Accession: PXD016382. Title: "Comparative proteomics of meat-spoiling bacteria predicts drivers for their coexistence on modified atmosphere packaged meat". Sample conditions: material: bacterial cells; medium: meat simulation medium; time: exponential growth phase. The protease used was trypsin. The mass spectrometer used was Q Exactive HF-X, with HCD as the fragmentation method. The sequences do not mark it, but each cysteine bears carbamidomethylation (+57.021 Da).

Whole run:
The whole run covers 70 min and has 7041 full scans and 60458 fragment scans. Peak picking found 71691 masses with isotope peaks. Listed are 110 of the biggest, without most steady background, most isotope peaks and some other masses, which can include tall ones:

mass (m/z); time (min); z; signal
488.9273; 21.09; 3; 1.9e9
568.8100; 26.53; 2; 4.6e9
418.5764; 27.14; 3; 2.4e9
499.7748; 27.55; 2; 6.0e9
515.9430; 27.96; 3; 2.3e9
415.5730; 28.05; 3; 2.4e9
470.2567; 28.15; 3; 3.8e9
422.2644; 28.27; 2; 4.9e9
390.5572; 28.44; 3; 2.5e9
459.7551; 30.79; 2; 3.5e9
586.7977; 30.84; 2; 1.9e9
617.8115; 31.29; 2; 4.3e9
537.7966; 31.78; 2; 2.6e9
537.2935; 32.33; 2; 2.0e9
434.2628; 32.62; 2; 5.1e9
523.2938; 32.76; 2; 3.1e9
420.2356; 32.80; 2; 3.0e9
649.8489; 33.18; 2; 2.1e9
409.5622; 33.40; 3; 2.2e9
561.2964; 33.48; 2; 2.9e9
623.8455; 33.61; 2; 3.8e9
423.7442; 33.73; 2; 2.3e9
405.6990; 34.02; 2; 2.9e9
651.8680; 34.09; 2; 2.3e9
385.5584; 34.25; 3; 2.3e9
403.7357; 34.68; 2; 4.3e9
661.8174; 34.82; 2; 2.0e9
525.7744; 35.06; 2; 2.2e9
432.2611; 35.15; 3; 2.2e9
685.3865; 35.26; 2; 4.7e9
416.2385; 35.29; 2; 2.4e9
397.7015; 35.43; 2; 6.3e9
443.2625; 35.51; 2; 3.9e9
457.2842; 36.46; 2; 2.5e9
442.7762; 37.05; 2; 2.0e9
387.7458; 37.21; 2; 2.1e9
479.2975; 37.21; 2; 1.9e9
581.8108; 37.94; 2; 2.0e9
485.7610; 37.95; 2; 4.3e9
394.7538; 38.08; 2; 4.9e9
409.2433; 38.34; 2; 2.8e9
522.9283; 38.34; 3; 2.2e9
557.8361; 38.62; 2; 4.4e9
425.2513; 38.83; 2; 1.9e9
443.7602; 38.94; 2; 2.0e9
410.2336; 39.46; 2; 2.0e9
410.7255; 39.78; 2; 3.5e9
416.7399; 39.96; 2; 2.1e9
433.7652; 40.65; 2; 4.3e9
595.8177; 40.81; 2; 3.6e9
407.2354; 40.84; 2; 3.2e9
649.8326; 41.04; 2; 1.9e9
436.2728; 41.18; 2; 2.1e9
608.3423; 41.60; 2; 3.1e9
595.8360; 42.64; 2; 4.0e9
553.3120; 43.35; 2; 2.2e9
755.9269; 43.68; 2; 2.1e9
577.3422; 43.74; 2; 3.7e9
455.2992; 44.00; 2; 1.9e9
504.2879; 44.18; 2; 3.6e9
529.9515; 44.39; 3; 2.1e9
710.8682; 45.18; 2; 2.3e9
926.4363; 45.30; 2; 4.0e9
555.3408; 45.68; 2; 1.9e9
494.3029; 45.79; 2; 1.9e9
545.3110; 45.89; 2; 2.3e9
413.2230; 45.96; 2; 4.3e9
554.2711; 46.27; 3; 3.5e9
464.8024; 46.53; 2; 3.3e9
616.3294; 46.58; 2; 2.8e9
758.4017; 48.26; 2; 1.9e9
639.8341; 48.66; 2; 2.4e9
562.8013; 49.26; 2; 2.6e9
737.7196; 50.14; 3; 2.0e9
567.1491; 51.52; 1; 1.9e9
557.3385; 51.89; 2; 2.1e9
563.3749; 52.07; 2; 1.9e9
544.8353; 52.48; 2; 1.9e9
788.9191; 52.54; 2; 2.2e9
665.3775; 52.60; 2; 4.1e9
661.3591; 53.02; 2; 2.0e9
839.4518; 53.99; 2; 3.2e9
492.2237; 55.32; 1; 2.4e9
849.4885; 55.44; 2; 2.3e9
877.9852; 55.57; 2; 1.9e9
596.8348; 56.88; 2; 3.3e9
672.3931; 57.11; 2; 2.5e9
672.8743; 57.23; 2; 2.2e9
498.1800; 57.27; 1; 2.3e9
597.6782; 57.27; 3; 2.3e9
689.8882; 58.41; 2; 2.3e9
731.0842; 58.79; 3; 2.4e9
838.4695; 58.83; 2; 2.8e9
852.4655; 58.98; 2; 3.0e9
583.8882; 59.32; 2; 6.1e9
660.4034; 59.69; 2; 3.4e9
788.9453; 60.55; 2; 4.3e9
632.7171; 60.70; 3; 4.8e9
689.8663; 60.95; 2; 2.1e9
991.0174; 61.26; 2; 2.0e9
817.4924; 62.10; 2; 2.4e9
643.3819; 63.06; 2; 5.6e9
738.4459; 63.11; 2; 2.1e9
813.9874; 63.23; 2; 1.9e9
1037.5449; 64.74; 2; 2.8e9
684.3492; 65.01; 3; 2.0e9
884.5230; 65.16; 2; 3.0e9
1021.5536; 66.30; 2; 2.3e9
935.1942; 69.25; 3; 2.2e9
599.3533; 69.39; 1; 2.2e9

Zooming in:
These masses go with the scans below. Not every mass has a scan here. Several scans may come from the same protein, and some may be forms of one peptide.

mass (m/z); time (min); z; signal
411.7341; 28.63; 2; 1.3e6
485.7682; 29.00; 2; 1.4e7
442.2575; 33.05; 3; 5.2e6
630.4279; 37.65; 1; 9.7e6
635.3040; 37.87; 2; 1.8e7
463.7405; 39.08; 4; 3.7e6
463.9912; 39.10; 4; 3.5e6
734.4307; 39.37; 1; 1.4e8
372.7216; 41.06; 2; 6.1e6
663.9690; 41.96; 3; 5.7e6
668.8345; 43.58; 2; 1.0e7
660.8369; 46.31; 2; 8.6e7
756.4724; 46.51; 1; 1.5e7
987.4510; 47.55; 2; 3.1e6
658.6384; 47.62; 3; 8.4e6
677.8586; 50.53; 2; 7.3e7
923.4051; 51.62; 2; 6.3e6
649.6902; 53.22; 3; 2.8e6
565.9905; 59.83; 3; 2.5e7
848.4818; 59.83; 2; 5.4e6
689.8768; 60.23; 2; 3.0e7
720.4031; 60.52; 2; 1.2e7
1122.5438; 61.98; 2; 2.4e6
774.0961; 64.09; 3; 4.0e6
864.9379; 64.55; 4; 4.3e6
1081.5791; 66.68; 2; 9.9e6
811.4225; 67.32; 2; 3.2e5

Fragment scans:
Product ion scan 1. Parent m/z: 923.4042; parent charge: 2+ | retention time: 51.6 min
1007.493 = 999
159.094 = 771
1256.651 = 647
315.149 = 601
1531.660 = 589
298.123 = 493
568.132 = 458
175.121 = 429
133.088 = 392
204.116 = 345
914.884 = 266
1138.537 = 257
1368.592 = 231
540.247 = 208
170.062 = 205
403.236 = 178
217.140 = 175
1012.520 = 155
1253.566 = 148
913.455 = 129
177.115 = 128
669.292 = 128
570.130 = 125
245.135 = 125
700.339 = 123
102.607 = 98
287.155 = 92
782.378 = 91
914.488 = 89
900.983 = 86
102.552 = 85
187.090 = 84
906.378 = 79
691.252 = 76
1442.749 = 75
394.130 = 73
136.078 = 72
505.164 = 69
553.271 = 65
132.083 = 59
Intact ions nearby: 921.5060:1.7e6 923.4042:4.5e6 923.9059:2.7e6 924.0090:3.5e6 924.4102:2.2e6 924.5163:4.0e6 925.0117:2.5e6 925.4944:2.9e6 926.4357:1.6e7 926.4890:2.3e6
Suggested sequence: WQYDDMPQLESYDR (0.99)
Protein: PspA/IM30 family protein (CNY62_08610, A0A1D2LEC2)
Fragment assignments: 1007.49 [y8+] | 159.09 [Imm-W] | 315.15 [b2+] | 1531.66 [y12+] | 298.12 [b2-NH3+] | 175.12 [y1+] | 914.88 [prec-NH3++] | 1138.54 [y9+] | 1368.59 [y11+] | 540.25 [y4+] | 1253.57 [y10+] | 669.29 [y5+] | 287.16 [a2+] | 782.38 [y6+] | 394.13 [internal YDD] | 136.08 [Imm-Y]

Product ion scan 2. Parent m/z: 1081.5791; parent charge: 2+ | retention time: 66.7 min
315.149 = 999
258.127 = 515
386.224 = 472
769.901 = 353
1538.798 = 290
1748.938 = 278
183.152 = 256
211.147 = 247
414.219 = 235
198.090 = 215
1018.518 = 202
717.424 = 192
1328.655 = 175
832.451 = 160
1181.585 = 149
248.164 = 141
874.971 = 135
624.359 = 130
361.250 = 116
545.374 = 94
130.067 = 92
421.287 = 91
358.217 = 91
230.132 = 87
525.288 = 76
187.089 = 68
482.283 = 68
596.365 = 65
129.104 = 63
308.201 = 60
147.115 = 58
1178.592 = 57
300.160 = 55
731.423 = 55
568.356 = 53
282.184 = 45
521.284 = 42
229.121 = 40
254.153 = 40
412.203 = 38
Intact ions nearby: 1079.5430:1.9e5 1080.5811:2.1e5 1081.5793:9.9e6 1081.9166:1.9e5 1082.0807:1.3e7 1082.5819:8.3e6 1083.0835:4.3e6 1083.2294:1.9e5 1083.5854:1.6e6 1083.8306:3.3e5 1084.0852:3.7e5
Suggested sequence: AWGVPLPIFYGENGDAIITK picked at isotope +1 (0.90)
Protein: Isoleucine--tRNA ligase (ileS, A0A1D2JR27)
Fragment assignments: 315.15 [b3+] | 258.13 [b2+] | 386.22 [a4+] | 414.22 [b4+] | 717.42 [y7+] | 248.16 [y2+] | 624.36 [b6+] | 361.25 [y3+] | 545.37 [y5+] | 421.29 [internal PLPI] | 358.22 [internal PIF] | 230.13 [a2+] | 596.37 [a6+] | 129.10 [y1-H2O+] | 308.20 [internal PLP] | 147.12 [y1+] | 300.16 [internal DAI] | 731.42 [internal PLPIFY] | 568.36 [internal PLPIF] | 521.28 [internal PIFY] | 254.15 [internal GVP]

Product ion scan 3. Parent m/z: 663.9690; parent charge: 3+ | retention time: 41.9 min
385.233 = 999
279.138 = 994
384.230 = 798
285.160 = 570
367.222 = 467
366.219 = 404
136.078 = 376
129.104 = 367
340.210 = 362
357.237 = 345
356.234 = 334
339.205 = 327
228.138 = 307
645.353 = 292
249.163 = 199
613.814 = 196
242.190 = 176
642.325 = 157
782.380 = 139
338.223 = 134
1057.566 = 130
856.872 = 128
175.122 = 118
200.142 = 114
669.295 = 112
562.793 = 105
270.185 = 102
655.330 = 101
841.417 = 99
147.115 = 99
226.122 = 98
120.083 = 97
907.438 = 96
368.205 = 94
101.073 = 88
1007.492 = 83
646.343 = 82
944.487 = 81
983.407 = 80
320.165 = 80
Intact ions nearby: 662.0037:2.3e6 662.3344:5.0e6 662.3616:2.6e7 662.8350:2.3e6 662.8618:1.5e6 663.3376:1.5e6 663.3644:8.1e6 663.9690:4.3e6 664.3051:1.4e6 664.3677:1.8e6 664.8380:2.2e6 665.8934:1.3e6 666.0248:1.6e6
Relative to scan 1, the neutral mass is about 144.09 Da heavier. Recurring here: that scan's y1+, y5+, y6+ and y8+.
Suggested sequence: KWQYDDM(+15.99)PQLESYDR (0.90)
Protein: PspA/IM30 family protein (CNY62_08610, A0A1D2LEC2)
Fragment assignments: 136.08 [Imm-Y] | 782.38 [y6+] | 175.12 [y1+] | 669.30 [y5+] | 101.07 [Imm-Q] | 1007.49 [y8+] | 983.41 [b7+]

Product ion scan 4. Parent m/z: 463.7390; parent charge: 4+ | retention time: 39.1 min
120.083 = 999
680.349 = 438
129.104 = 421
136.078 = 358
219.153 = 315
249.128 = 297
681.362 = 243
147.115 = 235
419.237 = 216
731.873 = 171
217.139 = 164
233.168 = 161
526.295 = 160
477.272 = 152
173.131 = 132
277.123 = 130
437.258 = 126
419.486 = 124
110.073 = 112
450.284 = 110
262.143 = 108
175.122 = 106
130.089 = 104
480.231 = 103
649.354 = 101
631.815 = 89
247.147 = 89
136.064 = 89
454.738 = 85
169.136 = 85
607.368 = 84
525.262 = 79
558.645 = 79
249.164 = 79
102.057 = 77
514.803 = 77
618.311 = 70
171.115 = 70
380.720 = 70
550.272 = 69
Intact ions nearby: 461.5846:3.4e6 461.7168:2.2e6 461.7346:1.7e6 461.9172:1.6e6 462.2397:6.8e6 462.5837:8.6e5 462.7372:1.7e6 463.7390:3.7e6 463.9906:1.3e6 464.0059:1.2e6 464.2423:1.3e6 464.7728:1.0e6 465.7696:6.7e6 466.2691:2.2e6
Suggested sequence: IFESIYHSDDKEIQK (0.90)
Protein: Putative transcriptional regulator (TetR/AcrR family) (BTBSAS_140046, A0A1D2L5Z2)
Fragment assignments: 120.08 [Imm-F] | 129.10 [y1-H2O+] | 136.08 [Imm-Y] | 147.12 [y1+] | 731.87 [y12++] | 233.17 [a2+] | 110.07 [Imm-H] | 130.09 [y1-NH3+] | 631.82 [y10++] | 102.06 [Imm-E] | 380.72 [y6++]

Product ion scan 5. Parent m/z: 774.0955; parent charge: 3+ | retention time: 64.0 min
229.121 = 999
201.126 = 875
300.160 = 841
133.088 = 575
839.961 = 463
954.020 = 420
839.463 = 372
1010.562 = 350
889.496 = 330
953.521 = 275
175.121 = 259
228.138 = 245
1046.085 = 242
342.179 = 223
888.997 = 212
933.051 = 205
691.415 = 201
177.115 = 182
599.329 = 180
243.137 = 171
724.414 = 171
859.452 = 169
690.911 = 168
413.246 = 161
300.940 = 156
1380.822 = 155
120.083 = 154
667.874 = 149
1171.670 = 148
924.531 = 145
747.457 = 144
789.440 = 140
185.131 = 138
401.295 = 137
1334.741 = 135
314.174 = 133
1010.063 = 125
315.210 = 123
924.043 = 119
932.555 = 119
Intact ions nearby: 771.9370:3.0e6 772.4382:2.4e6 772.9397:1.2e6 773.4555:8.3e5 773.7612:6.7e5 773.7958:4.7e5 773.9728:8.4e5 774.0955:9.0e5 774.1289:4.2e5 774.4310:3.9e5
Suggested sequence: DLALEVTELYNNAQSQLIKR picked at isotope +2 (0.90)
Protein: PspA/IM30 family protein (CNY62_08610, A0A1D2LEC2)
Fragment assignments: 229.12 [b2+] | 201.13 [a2+] | 300.16 [b3+] | 839.96 [y14++ isotope] | 954.02 [y16++ isotope] | 839.46 [y14++] | 1010.56 [y17++ isotope] | 889.50 [y15++ isotope] | 953.52 [y16++] | 175.12 [y1+] | 889.00 [y15++] | 243.14 [internal LE] | 724.41 [y12++] | 413.25 [b4+] | 667.87 [y11++] | 1171.67 [y10+] | 185.13 [internal LA] | 1334.74 [y11+] | 314.17 [internal ALE] | 1010.06 [y17++]

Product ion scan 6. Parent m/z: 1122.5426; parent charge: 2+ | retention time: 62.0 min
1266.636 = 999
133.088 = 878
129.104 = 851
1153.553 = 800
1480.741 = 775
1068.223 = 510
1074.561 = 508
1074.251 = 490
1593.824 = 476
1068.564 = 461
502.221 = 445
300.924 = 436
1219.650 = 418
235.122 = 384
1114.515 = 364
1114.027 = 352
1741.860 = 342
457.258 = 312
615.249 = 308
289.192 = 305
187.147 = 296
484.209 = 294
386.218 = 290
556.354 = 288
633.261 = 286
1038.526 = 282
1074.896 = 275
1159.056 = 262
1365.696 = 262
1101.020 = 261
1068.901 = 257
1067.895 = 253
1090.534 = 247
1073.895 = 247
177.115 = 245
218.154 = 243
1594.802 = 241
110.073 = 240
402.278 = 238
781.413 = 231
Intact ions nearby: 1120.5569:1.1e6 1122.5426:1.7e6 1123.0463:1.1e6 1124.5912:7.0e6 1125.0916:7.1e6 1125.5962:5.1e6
Suggested sequence: TTDTTMLDVLDEQYSELAAK (0.90)
Protein: DNA replication and repair protein RecF (recF, A0A1D2LGQ6)
Fragment assignments: 1266.64 [y11+] | 129.10 [y1-H2O+] | 1153.55 [y10+] | 1480.74 [y13+] | 1593.82 [y14+] | 502.22 [b5-H2O+] | 1114.03 [prec-NH3++] | 289.19 [y3+] | 633.26 [b6-H2O+] | 1038.53 [y9+] | 1365.70 [y12+] | 218.15 [y2+] | 402.28 [y4+] | 781.41 [y7+]

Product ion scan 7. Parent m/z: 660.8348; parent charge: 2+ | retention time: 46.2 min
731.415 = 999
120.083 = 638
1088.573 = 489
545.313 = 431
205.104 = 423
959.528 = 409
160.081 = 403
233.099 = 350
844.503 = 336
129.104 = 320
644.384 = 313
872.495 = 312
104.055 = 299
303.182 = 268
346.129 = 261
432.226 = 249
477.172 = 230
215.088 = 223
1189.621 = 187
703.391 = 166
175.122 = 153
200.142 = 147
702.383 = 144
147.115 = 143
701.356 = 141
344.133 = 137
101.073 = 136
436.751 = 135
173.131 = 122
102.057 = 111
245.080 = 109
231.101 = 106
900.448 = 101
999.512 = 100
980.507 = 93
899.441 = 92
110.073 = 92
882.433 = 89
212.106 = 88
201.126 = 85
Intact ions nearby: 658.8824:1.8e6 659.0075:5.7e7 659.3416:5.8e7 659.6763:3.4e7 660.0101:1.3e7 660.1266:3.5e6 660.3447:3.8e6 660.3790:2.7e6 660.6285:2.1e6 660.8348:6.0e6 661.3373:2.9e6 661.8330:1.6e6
Suggested sequence: MTEDLSVLEQR (0.99)
Protein: PspA/IM30 family protein (CNY62_08610, A0A1D2LEC2)
Fragment assignments: 731.42 [y6+] | 1088.57 [y9+] | 545.31 [y4+] | 205.10 [a2+] | 959.53 [y8+] | 233.10 [b2+] | 844.50 [y7+] | 644.38 [y5+] | 104.06 [Imm-M] | 303.18 [y2+] | 346.13 [internal TED] | 432.23 [y3+] | 477.17 [b4+] | 215.09 [b2-H2O+] | 1189.62 [y10+] | 175.12 [y1+] | 344.13 [b3-H2O+] | 101.07 [Imm-Q] | 173.13 [internal LS-CO] | 102.06 [Imm-E] | 245.08 [internal ED] | 231.10 [internal TE] | 201.13 [internal LS]

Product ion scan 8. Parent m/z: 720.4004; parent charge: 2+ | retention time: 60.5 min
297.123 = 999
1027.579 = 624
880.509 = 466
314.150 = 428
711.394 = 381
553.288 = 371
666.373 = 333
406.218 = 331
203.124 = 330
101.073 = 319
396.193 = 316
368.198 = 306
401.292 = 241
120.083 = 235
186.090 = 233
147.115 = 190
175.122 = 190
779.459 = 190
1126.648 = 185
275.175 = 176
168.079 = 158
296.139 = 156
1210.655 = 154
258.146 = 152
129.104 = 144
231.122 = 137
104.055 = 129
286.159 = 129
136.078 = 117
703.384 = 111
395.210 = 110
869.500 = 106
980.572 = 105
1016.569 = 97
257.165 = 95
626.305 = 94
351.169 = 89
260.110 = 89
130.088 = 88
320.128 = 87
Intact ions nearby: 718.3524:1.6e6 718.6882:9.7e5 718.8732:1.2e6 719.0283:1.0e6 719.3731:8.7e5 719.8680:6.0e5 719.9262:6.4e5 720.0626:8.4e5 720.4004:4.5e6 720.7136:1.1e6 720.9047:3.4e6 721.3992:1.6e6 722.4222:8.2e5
Suggested sequence: QGQVFTILFMQK (0.99)
Protein: ABC transporter ATP-binding protein (BTBSAS_40018, A0A1D2K9G5)
Fragment assignments: 297.12 [b3-NH3+] | 1027.58 [y8+] | 880.51 [y7+] | 314.15 [b3+] | 711.39 [prec-H2O++] | 553.29 [y4+] | 666.37 [y5+] | 406.22 [y3+] | 101.07 [a1+] | 396.19 [b4-NH3+] | 120.08 [Imm-F] | 186.09 [b2+] | 147.12 [y1+] | 779.46 [y6+] | 1126.65 [y9+] | 275.18 [y2+] | 168.08 [b2-H2O+] | 296.14 [b3-H2O+] | 258.15 [y2-NH3+] | 129.10 [y1-H2O+] | 104.06 [Imm-M] | 395.21 [b4-H2O+] | 869.50 [b8-H2O+] | 1016.57 [b9-H2O+] | 257.17 [y2-H2O+] | 260.11 [internal MQ] | 130.09 [y1-NH3+]

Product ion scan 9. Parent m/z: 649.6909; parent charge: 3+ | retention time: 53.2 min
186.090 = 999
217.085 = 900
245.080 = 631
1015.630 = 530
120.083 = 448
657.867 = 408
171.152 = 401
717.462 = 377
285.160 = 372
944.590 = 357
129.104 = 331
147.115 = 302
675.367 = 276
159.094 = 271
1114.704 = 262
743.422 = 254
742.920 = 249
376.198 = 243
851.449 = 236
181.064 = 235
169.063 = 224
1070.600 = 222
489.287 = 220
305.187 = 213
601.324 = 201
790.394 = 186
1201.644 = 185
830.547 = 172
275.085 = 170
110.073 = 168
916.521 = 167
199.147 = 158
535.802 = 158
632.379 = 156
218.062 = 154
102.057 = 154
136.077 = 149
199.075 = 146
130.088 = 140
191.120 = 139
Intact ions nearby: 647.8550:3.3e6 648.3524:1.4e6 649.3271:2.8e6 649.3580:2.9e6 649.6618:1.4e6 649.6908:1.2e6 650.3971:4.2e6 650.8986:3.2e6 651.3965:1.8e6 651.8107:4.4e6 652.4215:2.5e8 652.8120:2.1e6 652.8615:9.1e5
Suggested sequence: VVNLHHLTELDWLSNR picked at isotope +1 (0.85); none of these (0.15)
Protein: Putative transcriptional regulator (TetR/AcrR family) (BTBSAS_140046, A0A1D2L5Z2)
Fragment assignments: 171.15 [a2+] | 675.37 [y5+] | 159.09 [Imm-W] | 376.20 [y3+] | 489.29 [y4+] | 790.39 [y6+] | 110.07 [Imm-H] | 199.15 [b2+] | 102.06 [Imm-E]

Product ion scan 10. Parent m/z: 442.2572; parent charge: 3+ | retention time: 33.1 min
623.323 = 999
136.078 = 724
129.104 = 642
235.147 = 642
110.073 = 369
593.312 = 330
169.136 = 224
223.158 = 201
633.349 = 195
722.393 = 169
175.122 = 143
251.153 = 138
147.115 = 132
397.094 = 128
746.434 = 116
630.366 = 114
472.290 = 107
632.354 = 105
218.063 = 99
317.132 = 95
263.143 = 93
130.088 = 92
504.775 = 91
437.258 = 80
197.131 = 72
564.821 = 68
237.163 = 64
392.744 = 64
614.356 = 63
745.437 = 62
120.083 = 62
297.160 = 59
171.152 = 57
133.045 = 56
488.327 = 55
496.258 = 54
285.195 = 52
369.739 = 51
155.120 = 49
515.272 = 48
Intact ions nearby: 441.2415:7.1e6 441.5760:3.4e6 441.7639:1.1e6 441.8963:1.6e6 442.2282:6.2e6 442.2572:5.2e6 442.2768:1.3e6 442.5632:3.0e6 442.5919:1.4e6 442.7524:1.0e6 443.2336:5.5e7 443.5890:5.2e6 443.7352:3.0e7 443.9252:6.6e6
Suggested sequence: PVVFHINENKK (0.90)
Protein: Uncharacterized protein (BTBSAS_10055, A0A1D2KV13)
Fragment assignments: 129.10 [y1-H2O+] | 110.07 [Imm-H] | 169.14 [a2+] | 147.12 [y1+] | 632.35 [y5+] | 130.09 [y1-NH3+] | 197.13 [b2+] | 564.82 [y9++] | 614.36 [y10++] | 745.44 [y6+] | 120.08 [Imm-F]

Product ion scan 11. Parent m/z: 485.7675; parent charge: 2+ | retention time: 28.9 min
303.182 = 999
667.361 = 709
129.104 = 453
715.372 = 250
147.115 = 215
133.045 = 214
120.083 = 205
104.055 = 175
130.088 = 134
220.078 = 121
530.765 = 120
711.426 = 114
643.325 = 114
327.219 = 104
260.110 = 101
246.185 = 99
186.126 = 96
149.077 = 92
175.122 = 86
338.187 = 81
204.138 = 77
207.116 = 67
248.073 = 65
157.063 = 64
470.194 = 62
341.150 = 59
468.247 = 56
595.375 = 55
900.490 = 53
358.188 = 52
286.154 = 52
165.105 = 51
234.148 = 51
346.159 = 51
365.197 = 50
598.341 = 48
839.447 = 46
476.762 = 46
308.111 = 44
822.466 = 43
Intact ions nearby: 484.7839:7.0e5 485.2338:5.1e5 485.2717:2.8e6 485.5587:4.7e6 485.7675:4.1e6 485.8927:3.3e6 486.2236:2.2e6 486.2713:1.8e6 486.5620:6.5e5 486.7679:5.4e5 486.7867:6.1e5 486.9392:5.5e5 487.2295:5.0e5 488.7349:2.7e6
Suggested sequence: MQINHLSK (0.95)
Protein: ABC transporter ATP-binding protein (BTBSAS_40018, A0A1D2K9G5)
Fragment assignments: 129.10 [y1-H2O+] | 147.12 [y1+] | 104.06 [Imm-M] | 130.09 [y1-NH3+] | 711.43 [y6+] | 260.11 [b2+] | 234.15 [y2+] | 598.34 [y5+] | 476.76 [prec-H2O++] | 822.47 [y7-NH3+]

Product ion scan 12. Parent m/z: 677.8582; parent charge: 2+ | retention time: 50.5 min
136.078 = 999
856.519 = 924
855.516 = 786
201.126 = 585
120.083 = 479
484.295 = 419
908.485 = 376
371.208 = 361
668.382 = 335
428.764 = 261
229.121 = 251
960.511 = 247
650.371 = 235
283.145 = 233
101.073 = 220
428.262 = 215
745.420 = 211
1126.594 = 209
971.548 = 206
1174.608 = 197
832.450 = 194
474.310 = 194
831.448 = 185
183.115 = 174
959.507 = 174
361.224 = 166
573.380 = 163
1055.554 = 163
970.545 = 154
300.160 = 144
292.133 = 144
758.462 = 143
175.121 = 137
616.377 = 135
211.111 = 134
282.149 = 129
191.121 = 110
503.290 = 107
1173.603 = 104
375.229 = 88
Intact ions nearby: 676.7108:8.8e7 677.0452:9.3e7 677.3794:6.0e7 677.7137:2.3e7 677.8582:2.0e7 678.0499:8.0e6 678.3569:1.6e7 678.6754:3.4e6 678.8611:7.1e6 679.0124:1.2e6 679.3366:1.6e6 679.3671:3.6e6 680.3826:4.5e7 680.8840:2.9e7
Suggested sequence: EVAFYEIQVEK (0.99)
Protein: PspA/IM30 family protein (CNY62_08610, A0A1D2LEC2)
Fragment assignments: 136.08 [Imm-Y] | 201.13 [a2+] | 120.08 [Imm-F] | 908.49 [y7+] | 229.12 [b2+] | 101.07 [Imm-Q] | 745.42 [y6+] | 1126.59 [y9+] | 1055.55 [y8+] | 300.16 [b3+] | 616.38 [y5+] | 211.11 [b2-H2O+] | 282.15 [b3-H2O+] | 503.29 [y4+] | 375.23 [y3+]
Likely co-fragmented peptide: RVDIPSYQVDPGQVISVR, 3+, precursor 676.71. Ions: 175.12 [y1+] | 361.22 [y3+] | 371.21 [b3+] | 474.31 [y4+] | 484.30 [b4+] | 573.38 [y5+] | 668.38 [b6+] | 758.46 [y7+] | 831.45 [b7+] | 855.52 [y8+] | 959.51 [b8+] | 970.55 [y9+] | 1173.60 [b10+]

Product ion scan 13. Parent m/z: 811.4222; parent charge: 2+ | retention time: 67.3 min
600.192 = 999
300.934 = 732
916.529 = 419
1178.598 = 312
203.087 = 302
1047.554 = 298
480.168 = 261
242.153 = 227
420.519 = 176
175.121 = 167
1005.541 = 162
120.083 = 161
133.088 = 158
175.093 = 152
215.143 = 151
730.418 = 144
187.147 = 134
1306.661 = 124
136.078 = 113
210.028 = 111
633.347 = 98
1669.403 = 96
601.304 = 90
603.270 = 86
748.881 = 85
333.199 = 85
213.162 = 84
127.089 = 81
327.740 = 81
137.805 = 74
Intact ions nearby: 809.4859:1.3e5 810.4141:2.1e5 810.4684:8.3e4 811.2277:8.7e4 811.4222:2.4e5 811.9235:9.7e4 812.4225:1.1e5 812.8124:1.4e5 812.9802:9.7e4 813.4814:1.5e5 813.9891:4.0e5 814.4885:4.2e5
Suggested sequence: AMLQMMSVIAELER (0.90)
Protein: Putative DNA-invertase (Site specific recombinase) from prophage, Pin (BTBSAS_120039, A0A1D2KRC7)
Fragment assignments: 916.53 [y8+] | 1178.60 [y10+] | 203.09 [b2+] | 1047.55 [y9+] | 175.12 [y1+] | 175.09 [a2+] | 730.42 [y6+] | 1306.66 [y11+]

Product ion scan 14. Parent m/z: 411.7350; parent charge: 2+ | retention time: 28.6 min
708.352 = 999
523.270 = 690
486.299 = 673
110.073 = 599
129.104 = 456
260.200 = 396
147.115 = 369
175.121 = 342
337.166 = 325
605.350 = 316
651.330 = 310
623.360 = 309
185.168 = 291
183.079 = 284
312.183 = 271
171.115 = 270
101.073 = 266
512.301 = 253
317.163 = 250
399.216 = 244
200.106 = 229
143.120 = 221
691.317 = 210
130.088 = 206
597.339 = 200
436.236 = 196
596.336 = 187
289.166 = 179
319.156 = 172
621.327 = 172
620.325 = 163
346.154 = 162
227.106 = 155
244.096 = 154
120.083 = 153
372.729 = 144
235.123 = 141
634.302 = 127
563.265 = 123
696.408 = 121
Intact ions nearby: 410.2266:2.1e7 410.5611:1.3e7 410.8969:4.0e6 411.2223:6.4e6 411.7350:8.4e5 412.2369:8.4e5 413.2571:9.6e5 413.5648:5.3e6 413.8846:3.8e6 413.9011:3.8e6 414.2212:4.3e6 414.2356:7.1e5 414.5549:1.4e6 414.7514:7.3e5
Suggested sequence: AQHPELK (0.95)
Protein: ABC transporter ATP-binding protein (BTBSAS_40018, A0A1D2K9G5)
Fragment assignments: 486.30 [y4+] | 110.07 [Imm-H] | 129.10 [y1-H2O+] | 260.20 [y2+] | 147.12 [y1+] | 337.17 [b3+] | 605.35 [y5-H2O+] | 623.36 [y5+] | 183.08 [b2-NH3+] | 312.18 [y5++] | 101.07 [Imm-Q] | 200.11 [b2+] | 130.09 [y1-NH3+] | 319.16 [b3-H2O+] | 563.27 [b5+]

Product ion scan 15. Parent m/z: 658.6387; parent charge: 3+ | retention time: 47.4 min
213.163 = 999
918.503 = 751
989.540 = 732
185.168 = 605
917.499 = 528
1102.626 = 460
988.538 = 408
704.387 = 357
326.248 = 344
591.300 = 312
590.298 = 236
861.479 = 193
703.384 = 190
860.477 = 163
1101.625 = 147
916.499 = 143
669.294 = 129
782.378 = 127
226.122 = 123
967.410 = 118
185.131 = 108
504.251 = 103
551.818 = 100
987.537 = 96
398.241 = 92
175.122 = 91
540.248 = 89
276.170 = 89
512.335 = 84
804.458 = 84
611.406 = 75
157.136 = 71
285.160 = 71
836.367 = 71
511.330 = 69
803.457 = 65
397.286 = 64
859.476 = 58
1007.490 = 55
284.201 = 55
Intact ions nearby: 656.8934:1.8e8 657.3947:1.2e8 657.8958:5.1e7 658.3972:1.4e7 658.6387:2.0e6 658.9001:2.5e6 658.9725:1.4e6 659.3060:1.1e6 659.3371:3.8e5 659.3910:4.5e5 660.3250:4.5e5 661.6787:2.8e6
Compared with scan 3, this peptide measures about 15.99 Da lighter. Shared peaks include that scan's y1+, y5+, y6+ and y8+. Shifted by that mass: scan 3's b7+ to 967.41.
Suggested sequence: KWQYDDMPQLESYDR (0.90)
Protein: PspA/IM30 family protein (CNY62_08610, A0A1D2LEC2)
Fragment assignments: 669.29 [y5+] | 782.38 [y6+] | 967.41 [b7+] | 504.25 [y8++] | 175.12 [y1+] | 540.25 [y4+] | 836.37 [b6+] | 1007.49 [y8+]

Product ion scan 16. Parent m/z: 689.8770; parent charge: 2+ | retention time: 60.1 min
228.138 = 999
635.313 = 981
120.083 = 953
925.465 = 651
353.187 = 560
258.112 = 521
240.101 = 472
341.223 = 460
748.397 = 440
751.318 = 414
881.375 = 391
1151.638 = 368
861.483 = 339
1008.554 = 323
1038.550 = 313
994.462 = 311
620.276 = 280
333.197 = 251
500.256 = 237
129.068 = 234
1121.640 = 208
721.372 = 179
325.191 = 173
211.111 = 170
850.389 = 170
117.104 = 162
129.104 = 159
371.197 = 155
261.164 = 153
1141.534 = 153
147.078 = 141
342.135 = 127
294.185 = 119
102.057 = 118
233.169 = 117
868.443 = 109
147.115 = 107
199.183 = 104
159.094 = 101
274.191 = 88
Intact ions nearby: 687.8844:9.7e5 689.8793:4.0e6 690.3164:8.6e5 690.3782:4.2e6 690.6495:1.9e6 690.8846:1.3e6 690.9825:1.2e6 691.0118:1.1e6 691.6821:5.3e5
Suggested sequence: EQLFLLPDEFK (0.99)
Protein: ABC transporter ATP-binding protein (BTBSAS_40018, A0A1D2K9G5)
Fragment assignments: 635.31 [y5+] | 120.08 [Imm-F] | 353.19 [b3-H2O+] | 258.11 [b2+] | 240.10 [b2-H2O+] | 748.40 [y6+] | 861.48 [y7+] | 1008.55 [y8+] | 500.26 [b4-H2O+] | 1121.64 [y9+] | 129.10 [y1-H2O+] | 371.20 [b3+] | 261.16 [internal LF] | 342.14 [internal PDE] | 294.19 [y2+] | 102.06 [a1+] | 233.17 [internal LF-CO] | 147.12 [y1+]
Likely co-fragmented peptide: VQLIGFGNFEVR, 2+, precursor 689.89. Ions: 228.14 [b2+] | 274.19 [y2+] | 341.22 [b3+] | 721.37 [y6+] | 868.44 [y7+] | 925.47 [y8+] | 1038.55 [y9+] | 1151.64 [y10+]

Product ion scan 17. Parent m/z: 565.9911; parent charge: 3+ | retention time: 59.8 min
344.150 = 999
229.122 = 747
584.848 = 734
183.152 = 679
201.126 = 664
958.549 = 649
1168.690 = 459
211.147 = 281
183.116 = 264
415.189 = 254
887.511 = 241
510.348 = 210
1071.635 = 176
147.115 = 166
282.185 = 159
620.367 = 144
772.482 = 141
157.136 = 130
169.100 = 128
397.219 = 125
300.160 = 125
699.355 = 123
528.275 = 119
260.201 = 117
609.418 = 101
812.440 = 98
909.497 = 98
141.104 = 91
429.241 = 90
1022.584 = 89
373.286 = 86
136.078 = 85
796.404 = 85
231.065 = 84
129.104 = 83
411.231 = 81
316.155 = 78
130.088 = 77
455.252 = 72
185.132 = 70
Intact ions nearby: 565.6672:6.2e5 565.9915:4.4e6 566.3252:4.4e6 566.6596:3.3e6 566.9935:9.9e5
Suggested sequence: LDDLAPIADYVHLIK (0.99)
Protein: ABC transporter ATP-binding protein (BTBSAS_40018, A0A1D2K9G5)
Fragment assignments: 344.15 [b3+] | 229.12 [b2+] | 584.85 [y10++] | 183.15 [internal PI-CO] | 201.13 [a2+] | 958.55 [y8+] | 1168.69 [y10+] | 211.15 [internal PI] | 415.19 [internal DDLA] | 887.51 [y7+] | 510.35 [y4+] | 1071.64 [y9+] | 147.12 [y1+] | 282.19 [internal LAP] | 620.37 [y11++] | 772.48 [y6+] | 157.14 [internal LA-CO] | 169.10 [internal AP] | 300.16 [internal DLA] | 528.28 [b5+] | 260.20 [y2+] | 609.42 [y5+] | 141.10 [internal AP-CO] | 373.29 [y3+] | 136.08 [Imm-Y] | 231.07 [internal DD] | 129.10 [y1-H2O+] | 316.16 [a3+] | 130.09 [y1-NH3+] | 185.13 [internal LA]

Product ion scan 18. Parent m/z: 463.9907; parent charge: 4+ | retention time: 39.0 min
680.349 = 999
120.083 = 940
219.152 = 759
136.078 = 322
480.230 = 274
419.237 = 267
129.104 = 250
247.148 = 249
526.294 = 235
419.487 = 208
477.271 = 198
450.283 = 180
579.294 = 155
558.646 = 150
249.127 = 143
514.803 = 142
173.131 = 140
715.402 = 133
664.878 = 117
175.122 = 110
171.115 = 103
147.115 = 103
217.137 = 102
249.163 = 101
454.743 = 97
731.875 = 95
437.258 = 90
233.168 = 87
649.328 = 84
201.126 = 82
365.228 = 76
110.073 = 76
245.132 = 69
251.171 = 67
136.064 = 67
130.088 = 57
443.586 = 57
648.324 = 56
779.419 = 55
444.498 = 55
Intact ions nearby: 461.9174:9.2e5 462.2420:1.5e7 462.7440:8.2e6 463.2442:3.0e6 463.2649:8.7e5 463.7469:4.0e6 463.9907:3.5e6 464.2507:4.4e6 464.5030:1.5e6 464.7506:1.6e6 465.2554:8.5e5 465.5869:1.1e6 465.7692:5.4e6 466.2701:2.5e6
Suggested sequence: not identified

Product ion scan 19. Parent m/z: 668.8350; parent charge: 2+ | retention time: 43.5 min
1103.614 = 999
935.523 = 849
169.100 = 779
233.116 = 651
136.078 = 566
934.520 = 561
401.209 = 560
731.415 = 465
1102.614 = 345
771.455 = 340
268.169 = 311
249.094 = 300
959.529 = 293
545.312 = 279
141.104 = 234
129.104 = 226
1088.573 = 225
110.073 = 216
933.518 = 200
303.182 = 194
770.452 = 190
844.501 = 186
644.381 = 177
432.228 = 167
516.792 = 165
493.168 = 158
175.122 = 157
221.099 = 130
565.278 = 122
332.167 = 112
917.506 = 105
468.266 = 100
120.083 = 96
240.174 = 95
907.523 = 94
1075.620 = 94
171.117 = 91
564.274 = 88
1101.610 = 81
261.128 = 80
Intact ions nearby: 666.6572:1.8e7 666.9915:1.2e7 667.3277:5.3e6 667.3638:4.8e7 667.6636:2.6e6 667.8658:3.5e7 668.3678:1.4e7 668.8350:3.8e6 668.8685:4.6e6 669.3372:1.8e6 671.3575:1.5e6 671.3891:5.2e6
Relative to scan 7, this peptide measures about 16.00 Da heavier. The peaks in common include that scan's y2+, y3+, y4+, y5+, y6+, y7+, y8+ and y9+. Shifted by that mass: that scan's b2+ to 249.09, b4+ to 493.17.
Suggested sequence: M(+15.99)TEDLSVLEQR (0.99)
Protein: PspA/IM30 family protein (CNY62_08610, A0A1D2LEC2)
Fragment assignments: 731.42 [y6+] | 249.09 [b2+] | 959.53 [y8+] | 545.31 [y4+] | 1088.57 [y9+] | 303.18 [y2+] | 844.50 [y7+] | 644.38 [y5+] | 432.23 [y3+] | 493.17 [b4+] | 175.12 [y1+] | 221.10 [a2+]

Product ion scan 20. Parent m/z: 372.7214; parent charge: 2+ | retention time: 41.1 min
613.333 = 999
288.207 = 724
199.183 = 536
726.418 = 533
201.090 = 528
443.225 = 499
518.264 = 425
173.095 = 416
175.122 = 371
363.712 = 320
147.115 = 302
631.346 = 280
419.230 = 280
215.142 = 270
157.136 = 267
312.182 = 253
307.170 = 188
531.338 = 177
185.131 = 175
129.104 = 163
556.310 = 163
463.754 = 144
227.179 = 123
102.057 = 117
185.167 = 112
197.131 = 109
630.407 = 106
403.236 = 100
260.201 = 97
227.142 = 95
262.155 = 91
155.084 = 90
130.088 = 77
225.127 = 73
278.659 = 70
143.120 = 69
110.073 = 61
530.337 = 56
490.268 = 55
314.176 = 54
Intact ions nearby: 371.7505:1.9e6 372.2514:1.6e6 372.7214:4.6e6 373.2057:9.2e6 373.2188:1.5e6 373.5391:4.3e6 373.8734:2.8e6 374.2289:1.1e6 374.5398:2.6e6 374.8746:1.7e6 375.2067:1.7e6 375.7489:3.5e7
Suggested sequence: LADLANK (0.25); LEANGLK (0.05); none of these (0.70)
Different peptides fit this precursor.
Protein: PspA/IM30 family protein (CNY62_08610, A0A1D2LEC2), if the peptide is right
Fragment assignments, taking the likeliest candidate: 613.33 [y6-H2O+] | 363.71 [prec-H2O++] | 147.12 [y1+] | 631.35 [y6+] | 157.14 [a2+] | 307.17 [y6-H2O++] | 185.13 [b2+] | 130.09 [y1-NH3+]

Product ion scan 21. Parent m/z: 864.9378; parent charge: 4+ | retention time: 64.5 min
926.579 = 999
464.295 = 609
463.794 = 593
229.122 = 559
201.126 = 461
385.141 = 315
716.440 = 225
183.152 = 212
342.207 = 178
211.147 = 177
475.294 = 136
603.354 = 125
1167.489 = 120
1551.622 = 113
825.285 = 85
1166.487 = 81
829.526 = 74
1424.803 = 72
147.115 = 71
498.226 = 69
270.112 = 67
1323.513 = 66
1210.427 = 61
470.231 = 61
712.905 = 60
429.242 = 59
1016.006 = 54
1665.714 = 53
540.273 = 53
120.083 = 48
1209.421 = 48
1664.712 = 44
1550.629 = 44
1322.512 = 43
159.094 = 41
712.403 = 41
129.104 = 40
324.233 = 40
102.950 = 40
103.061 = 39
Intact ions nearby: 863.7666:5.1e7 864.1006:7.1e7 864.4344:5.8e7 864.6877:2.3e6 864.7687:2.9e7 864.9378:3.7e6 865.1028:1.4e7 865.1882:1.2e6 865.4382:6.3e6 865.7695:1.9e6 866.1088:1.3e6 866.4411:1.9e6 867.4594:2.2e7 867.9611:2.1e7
Suggested sequence: no peptide assigned

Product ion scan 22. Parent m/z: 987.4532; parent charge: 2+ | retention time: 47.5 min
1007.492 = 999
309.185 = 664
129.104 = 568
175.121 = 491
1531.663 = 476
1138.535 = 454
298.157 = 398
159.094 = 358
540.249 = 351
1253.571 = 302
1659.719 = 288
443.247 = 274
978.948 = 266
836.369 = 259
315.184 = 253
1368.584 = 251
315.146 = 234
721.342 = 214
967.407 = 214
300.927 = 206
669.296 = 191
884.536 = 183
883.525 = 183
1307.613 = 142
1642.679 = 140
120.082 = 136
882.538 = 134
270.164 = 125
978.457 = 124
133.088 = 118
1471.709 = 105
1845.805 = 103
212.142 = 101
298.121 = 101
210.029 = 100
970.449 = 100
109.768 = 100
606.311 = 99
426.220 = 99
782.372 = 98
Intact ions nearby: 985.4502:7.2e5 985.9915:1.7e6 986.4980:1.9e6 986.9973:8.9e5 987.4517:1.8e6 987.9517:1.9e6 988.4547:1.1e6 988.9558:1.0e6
The same neutral mass as scan 15, at another charge and at about the same time. Shared peaks include scan 15's b6+, b7+, y1+, y4+, y5+, y6+ and y8+.
Suggested sequence: KWQYDDMPQLESYDR (0.99)
Protein: PspA/IM30 family protein (CNY62_08610, A0A1D2LEC2)
Fragment assignments: 1007.49 [y8+] | 175.12 [y1+] | 1531.66 [y12+] | 1138.54 [y9+] | 298.16 [b2-NH3+] | 159.09 [Imm-W] | 540.25 [y4+] | 1253.57 [y10+] | 1659.72 [y13+] | 443.25 [b3+] | 978.95 [prec-NH3++] | 836.37 [b6+] | 315.18 [b2+] | 1368.58 [y11+] | 721.34 [b5+] | 967.41 [b7+] | 669.30 [y5+] | 1642.68 [y13-NH3+] | 978.46 [prec-H2O++] | 1845.81 [y14+] | 606.31 [b4+] | 426.22 [b3-NH3+] | 782.37 [y6+]

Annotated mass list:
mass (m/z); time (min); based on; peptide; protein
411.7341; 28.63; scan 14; AQHPELK; ABC transporter ATP-binding protein (A0A1D2K9G5)
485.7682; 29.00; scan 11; MQINHLSK; ABC transporter ATP-binding protein (A0A1D2K9G5)
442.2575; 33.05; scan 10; PVVFHINENKK; Uncharacterized protein (A0A1D2KV13)
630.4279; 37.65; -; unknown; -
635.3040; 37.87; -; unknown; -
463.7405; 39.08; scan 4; IFESIYHSDDKEIQK; Putative transcriptional regulator (TetR/AcrR family) (A0A1D2L5Z2)
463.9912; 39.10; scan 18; unknown; -
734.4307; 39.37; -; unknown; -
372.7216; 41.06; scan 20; LADLANK (only a guess); PspA/IM30 family protein (A0A1D2LEC2), if the peptide is right
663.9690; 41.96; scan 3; KWQYDDM(+15.99)PQLESYDR; PspA/IM30 family protein (A0A1D2LEC2)
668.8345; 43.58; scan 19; M(+15.99)TEDLSVLEQR; PspA/IM30 family protein (A0A1D2LEC2)
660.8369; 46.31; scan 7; MTEDLSVLEQR; PspA/IM30 family protein (A0A1D2LEC2)
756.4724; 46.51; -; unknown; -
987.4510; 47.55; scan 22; KWQYDDMPQLESYDR; PspA/IM30 family protein (A0A1D2LEC2)
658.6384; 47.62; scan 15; KWQYDDMPQLESYDR; PspA/IM30 family protein (A0A1D2LEC2)
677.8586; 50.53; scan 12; EVAFYEIQVEK; PspA/IM30 family protein (A0A1D2LEC2)
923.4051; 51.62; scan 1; WQYDDMPQLESYDR; PspA/IM30 family protein (A0A1D2LEC2)
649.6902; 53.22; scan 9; VVNLHHLTELDWLSNR picked at isotope +1; Putative transcriptional regulator (TetR/AcrR family) (A0A1D2L5Z2)
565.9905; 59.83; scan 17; LDDLAPIADYVHLIK; ABC transporter ATP-binding protein (A0A1D2K9G5)
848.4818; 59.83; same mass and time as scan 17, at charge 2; LDDLAPIADYVHLIK; ABC transporter ATP-binding protein (A0A1D2K9G5)
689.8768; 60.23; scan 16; EQLFLLPDEFK; ABC transporter ATP-binding protein (A0A1D2K9G5)
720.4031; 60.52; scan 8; QGQVFTILFMQK; ABC transporter ATP-binding protein (A0A1D2K9G5)
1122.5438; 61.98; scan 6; TTDTTMLDVLDEQYSELAAK; recF
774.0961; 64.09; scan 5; DLALEVTELYNNAQSQLIKR picked at isotope +2; PspA/IM30 family protein (A0A1D2LEC2)
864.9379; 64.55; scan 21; unknown; -
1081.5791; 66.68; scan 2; AWGVPLPIFYGENGDAIITK picked at isotope +1; ileS
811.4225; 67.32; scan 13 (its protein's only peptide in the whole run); AMLQMMSVIAELER; Putative DNA-invertase (Site specific recombinase) from prophage, Pin (A0A1D2KRC7) (rests on one peptide)

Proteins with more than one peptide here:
- Scans 1, 3, 5, 7, 12, 15, 19 and 22: 5 peptides of PspA/IM30 family protein (CNY62_08610, A0A1D2LEC2). These scans cover residues 36-50, 71-90, 112-122 and 130-140 of its 241 residues. Scan 20 may belong here too.
- Scans 4 and 9: 2 peptides of Putative transcriptional regulator (TetR/AcrR family) (BTBSAS_140046, A0A1D2L5Z2). These scans cover residues 100-130 of its 294 residues.
- Scans 8, 11, 14, 16 and 17: 5 peptides of ABC transporter ATP-binding protein (BTBSAS_40018, A0A1D2K9G5). These scans cover residues 1-8, 65-82, 186-200 and 243-254 of its 290 residues.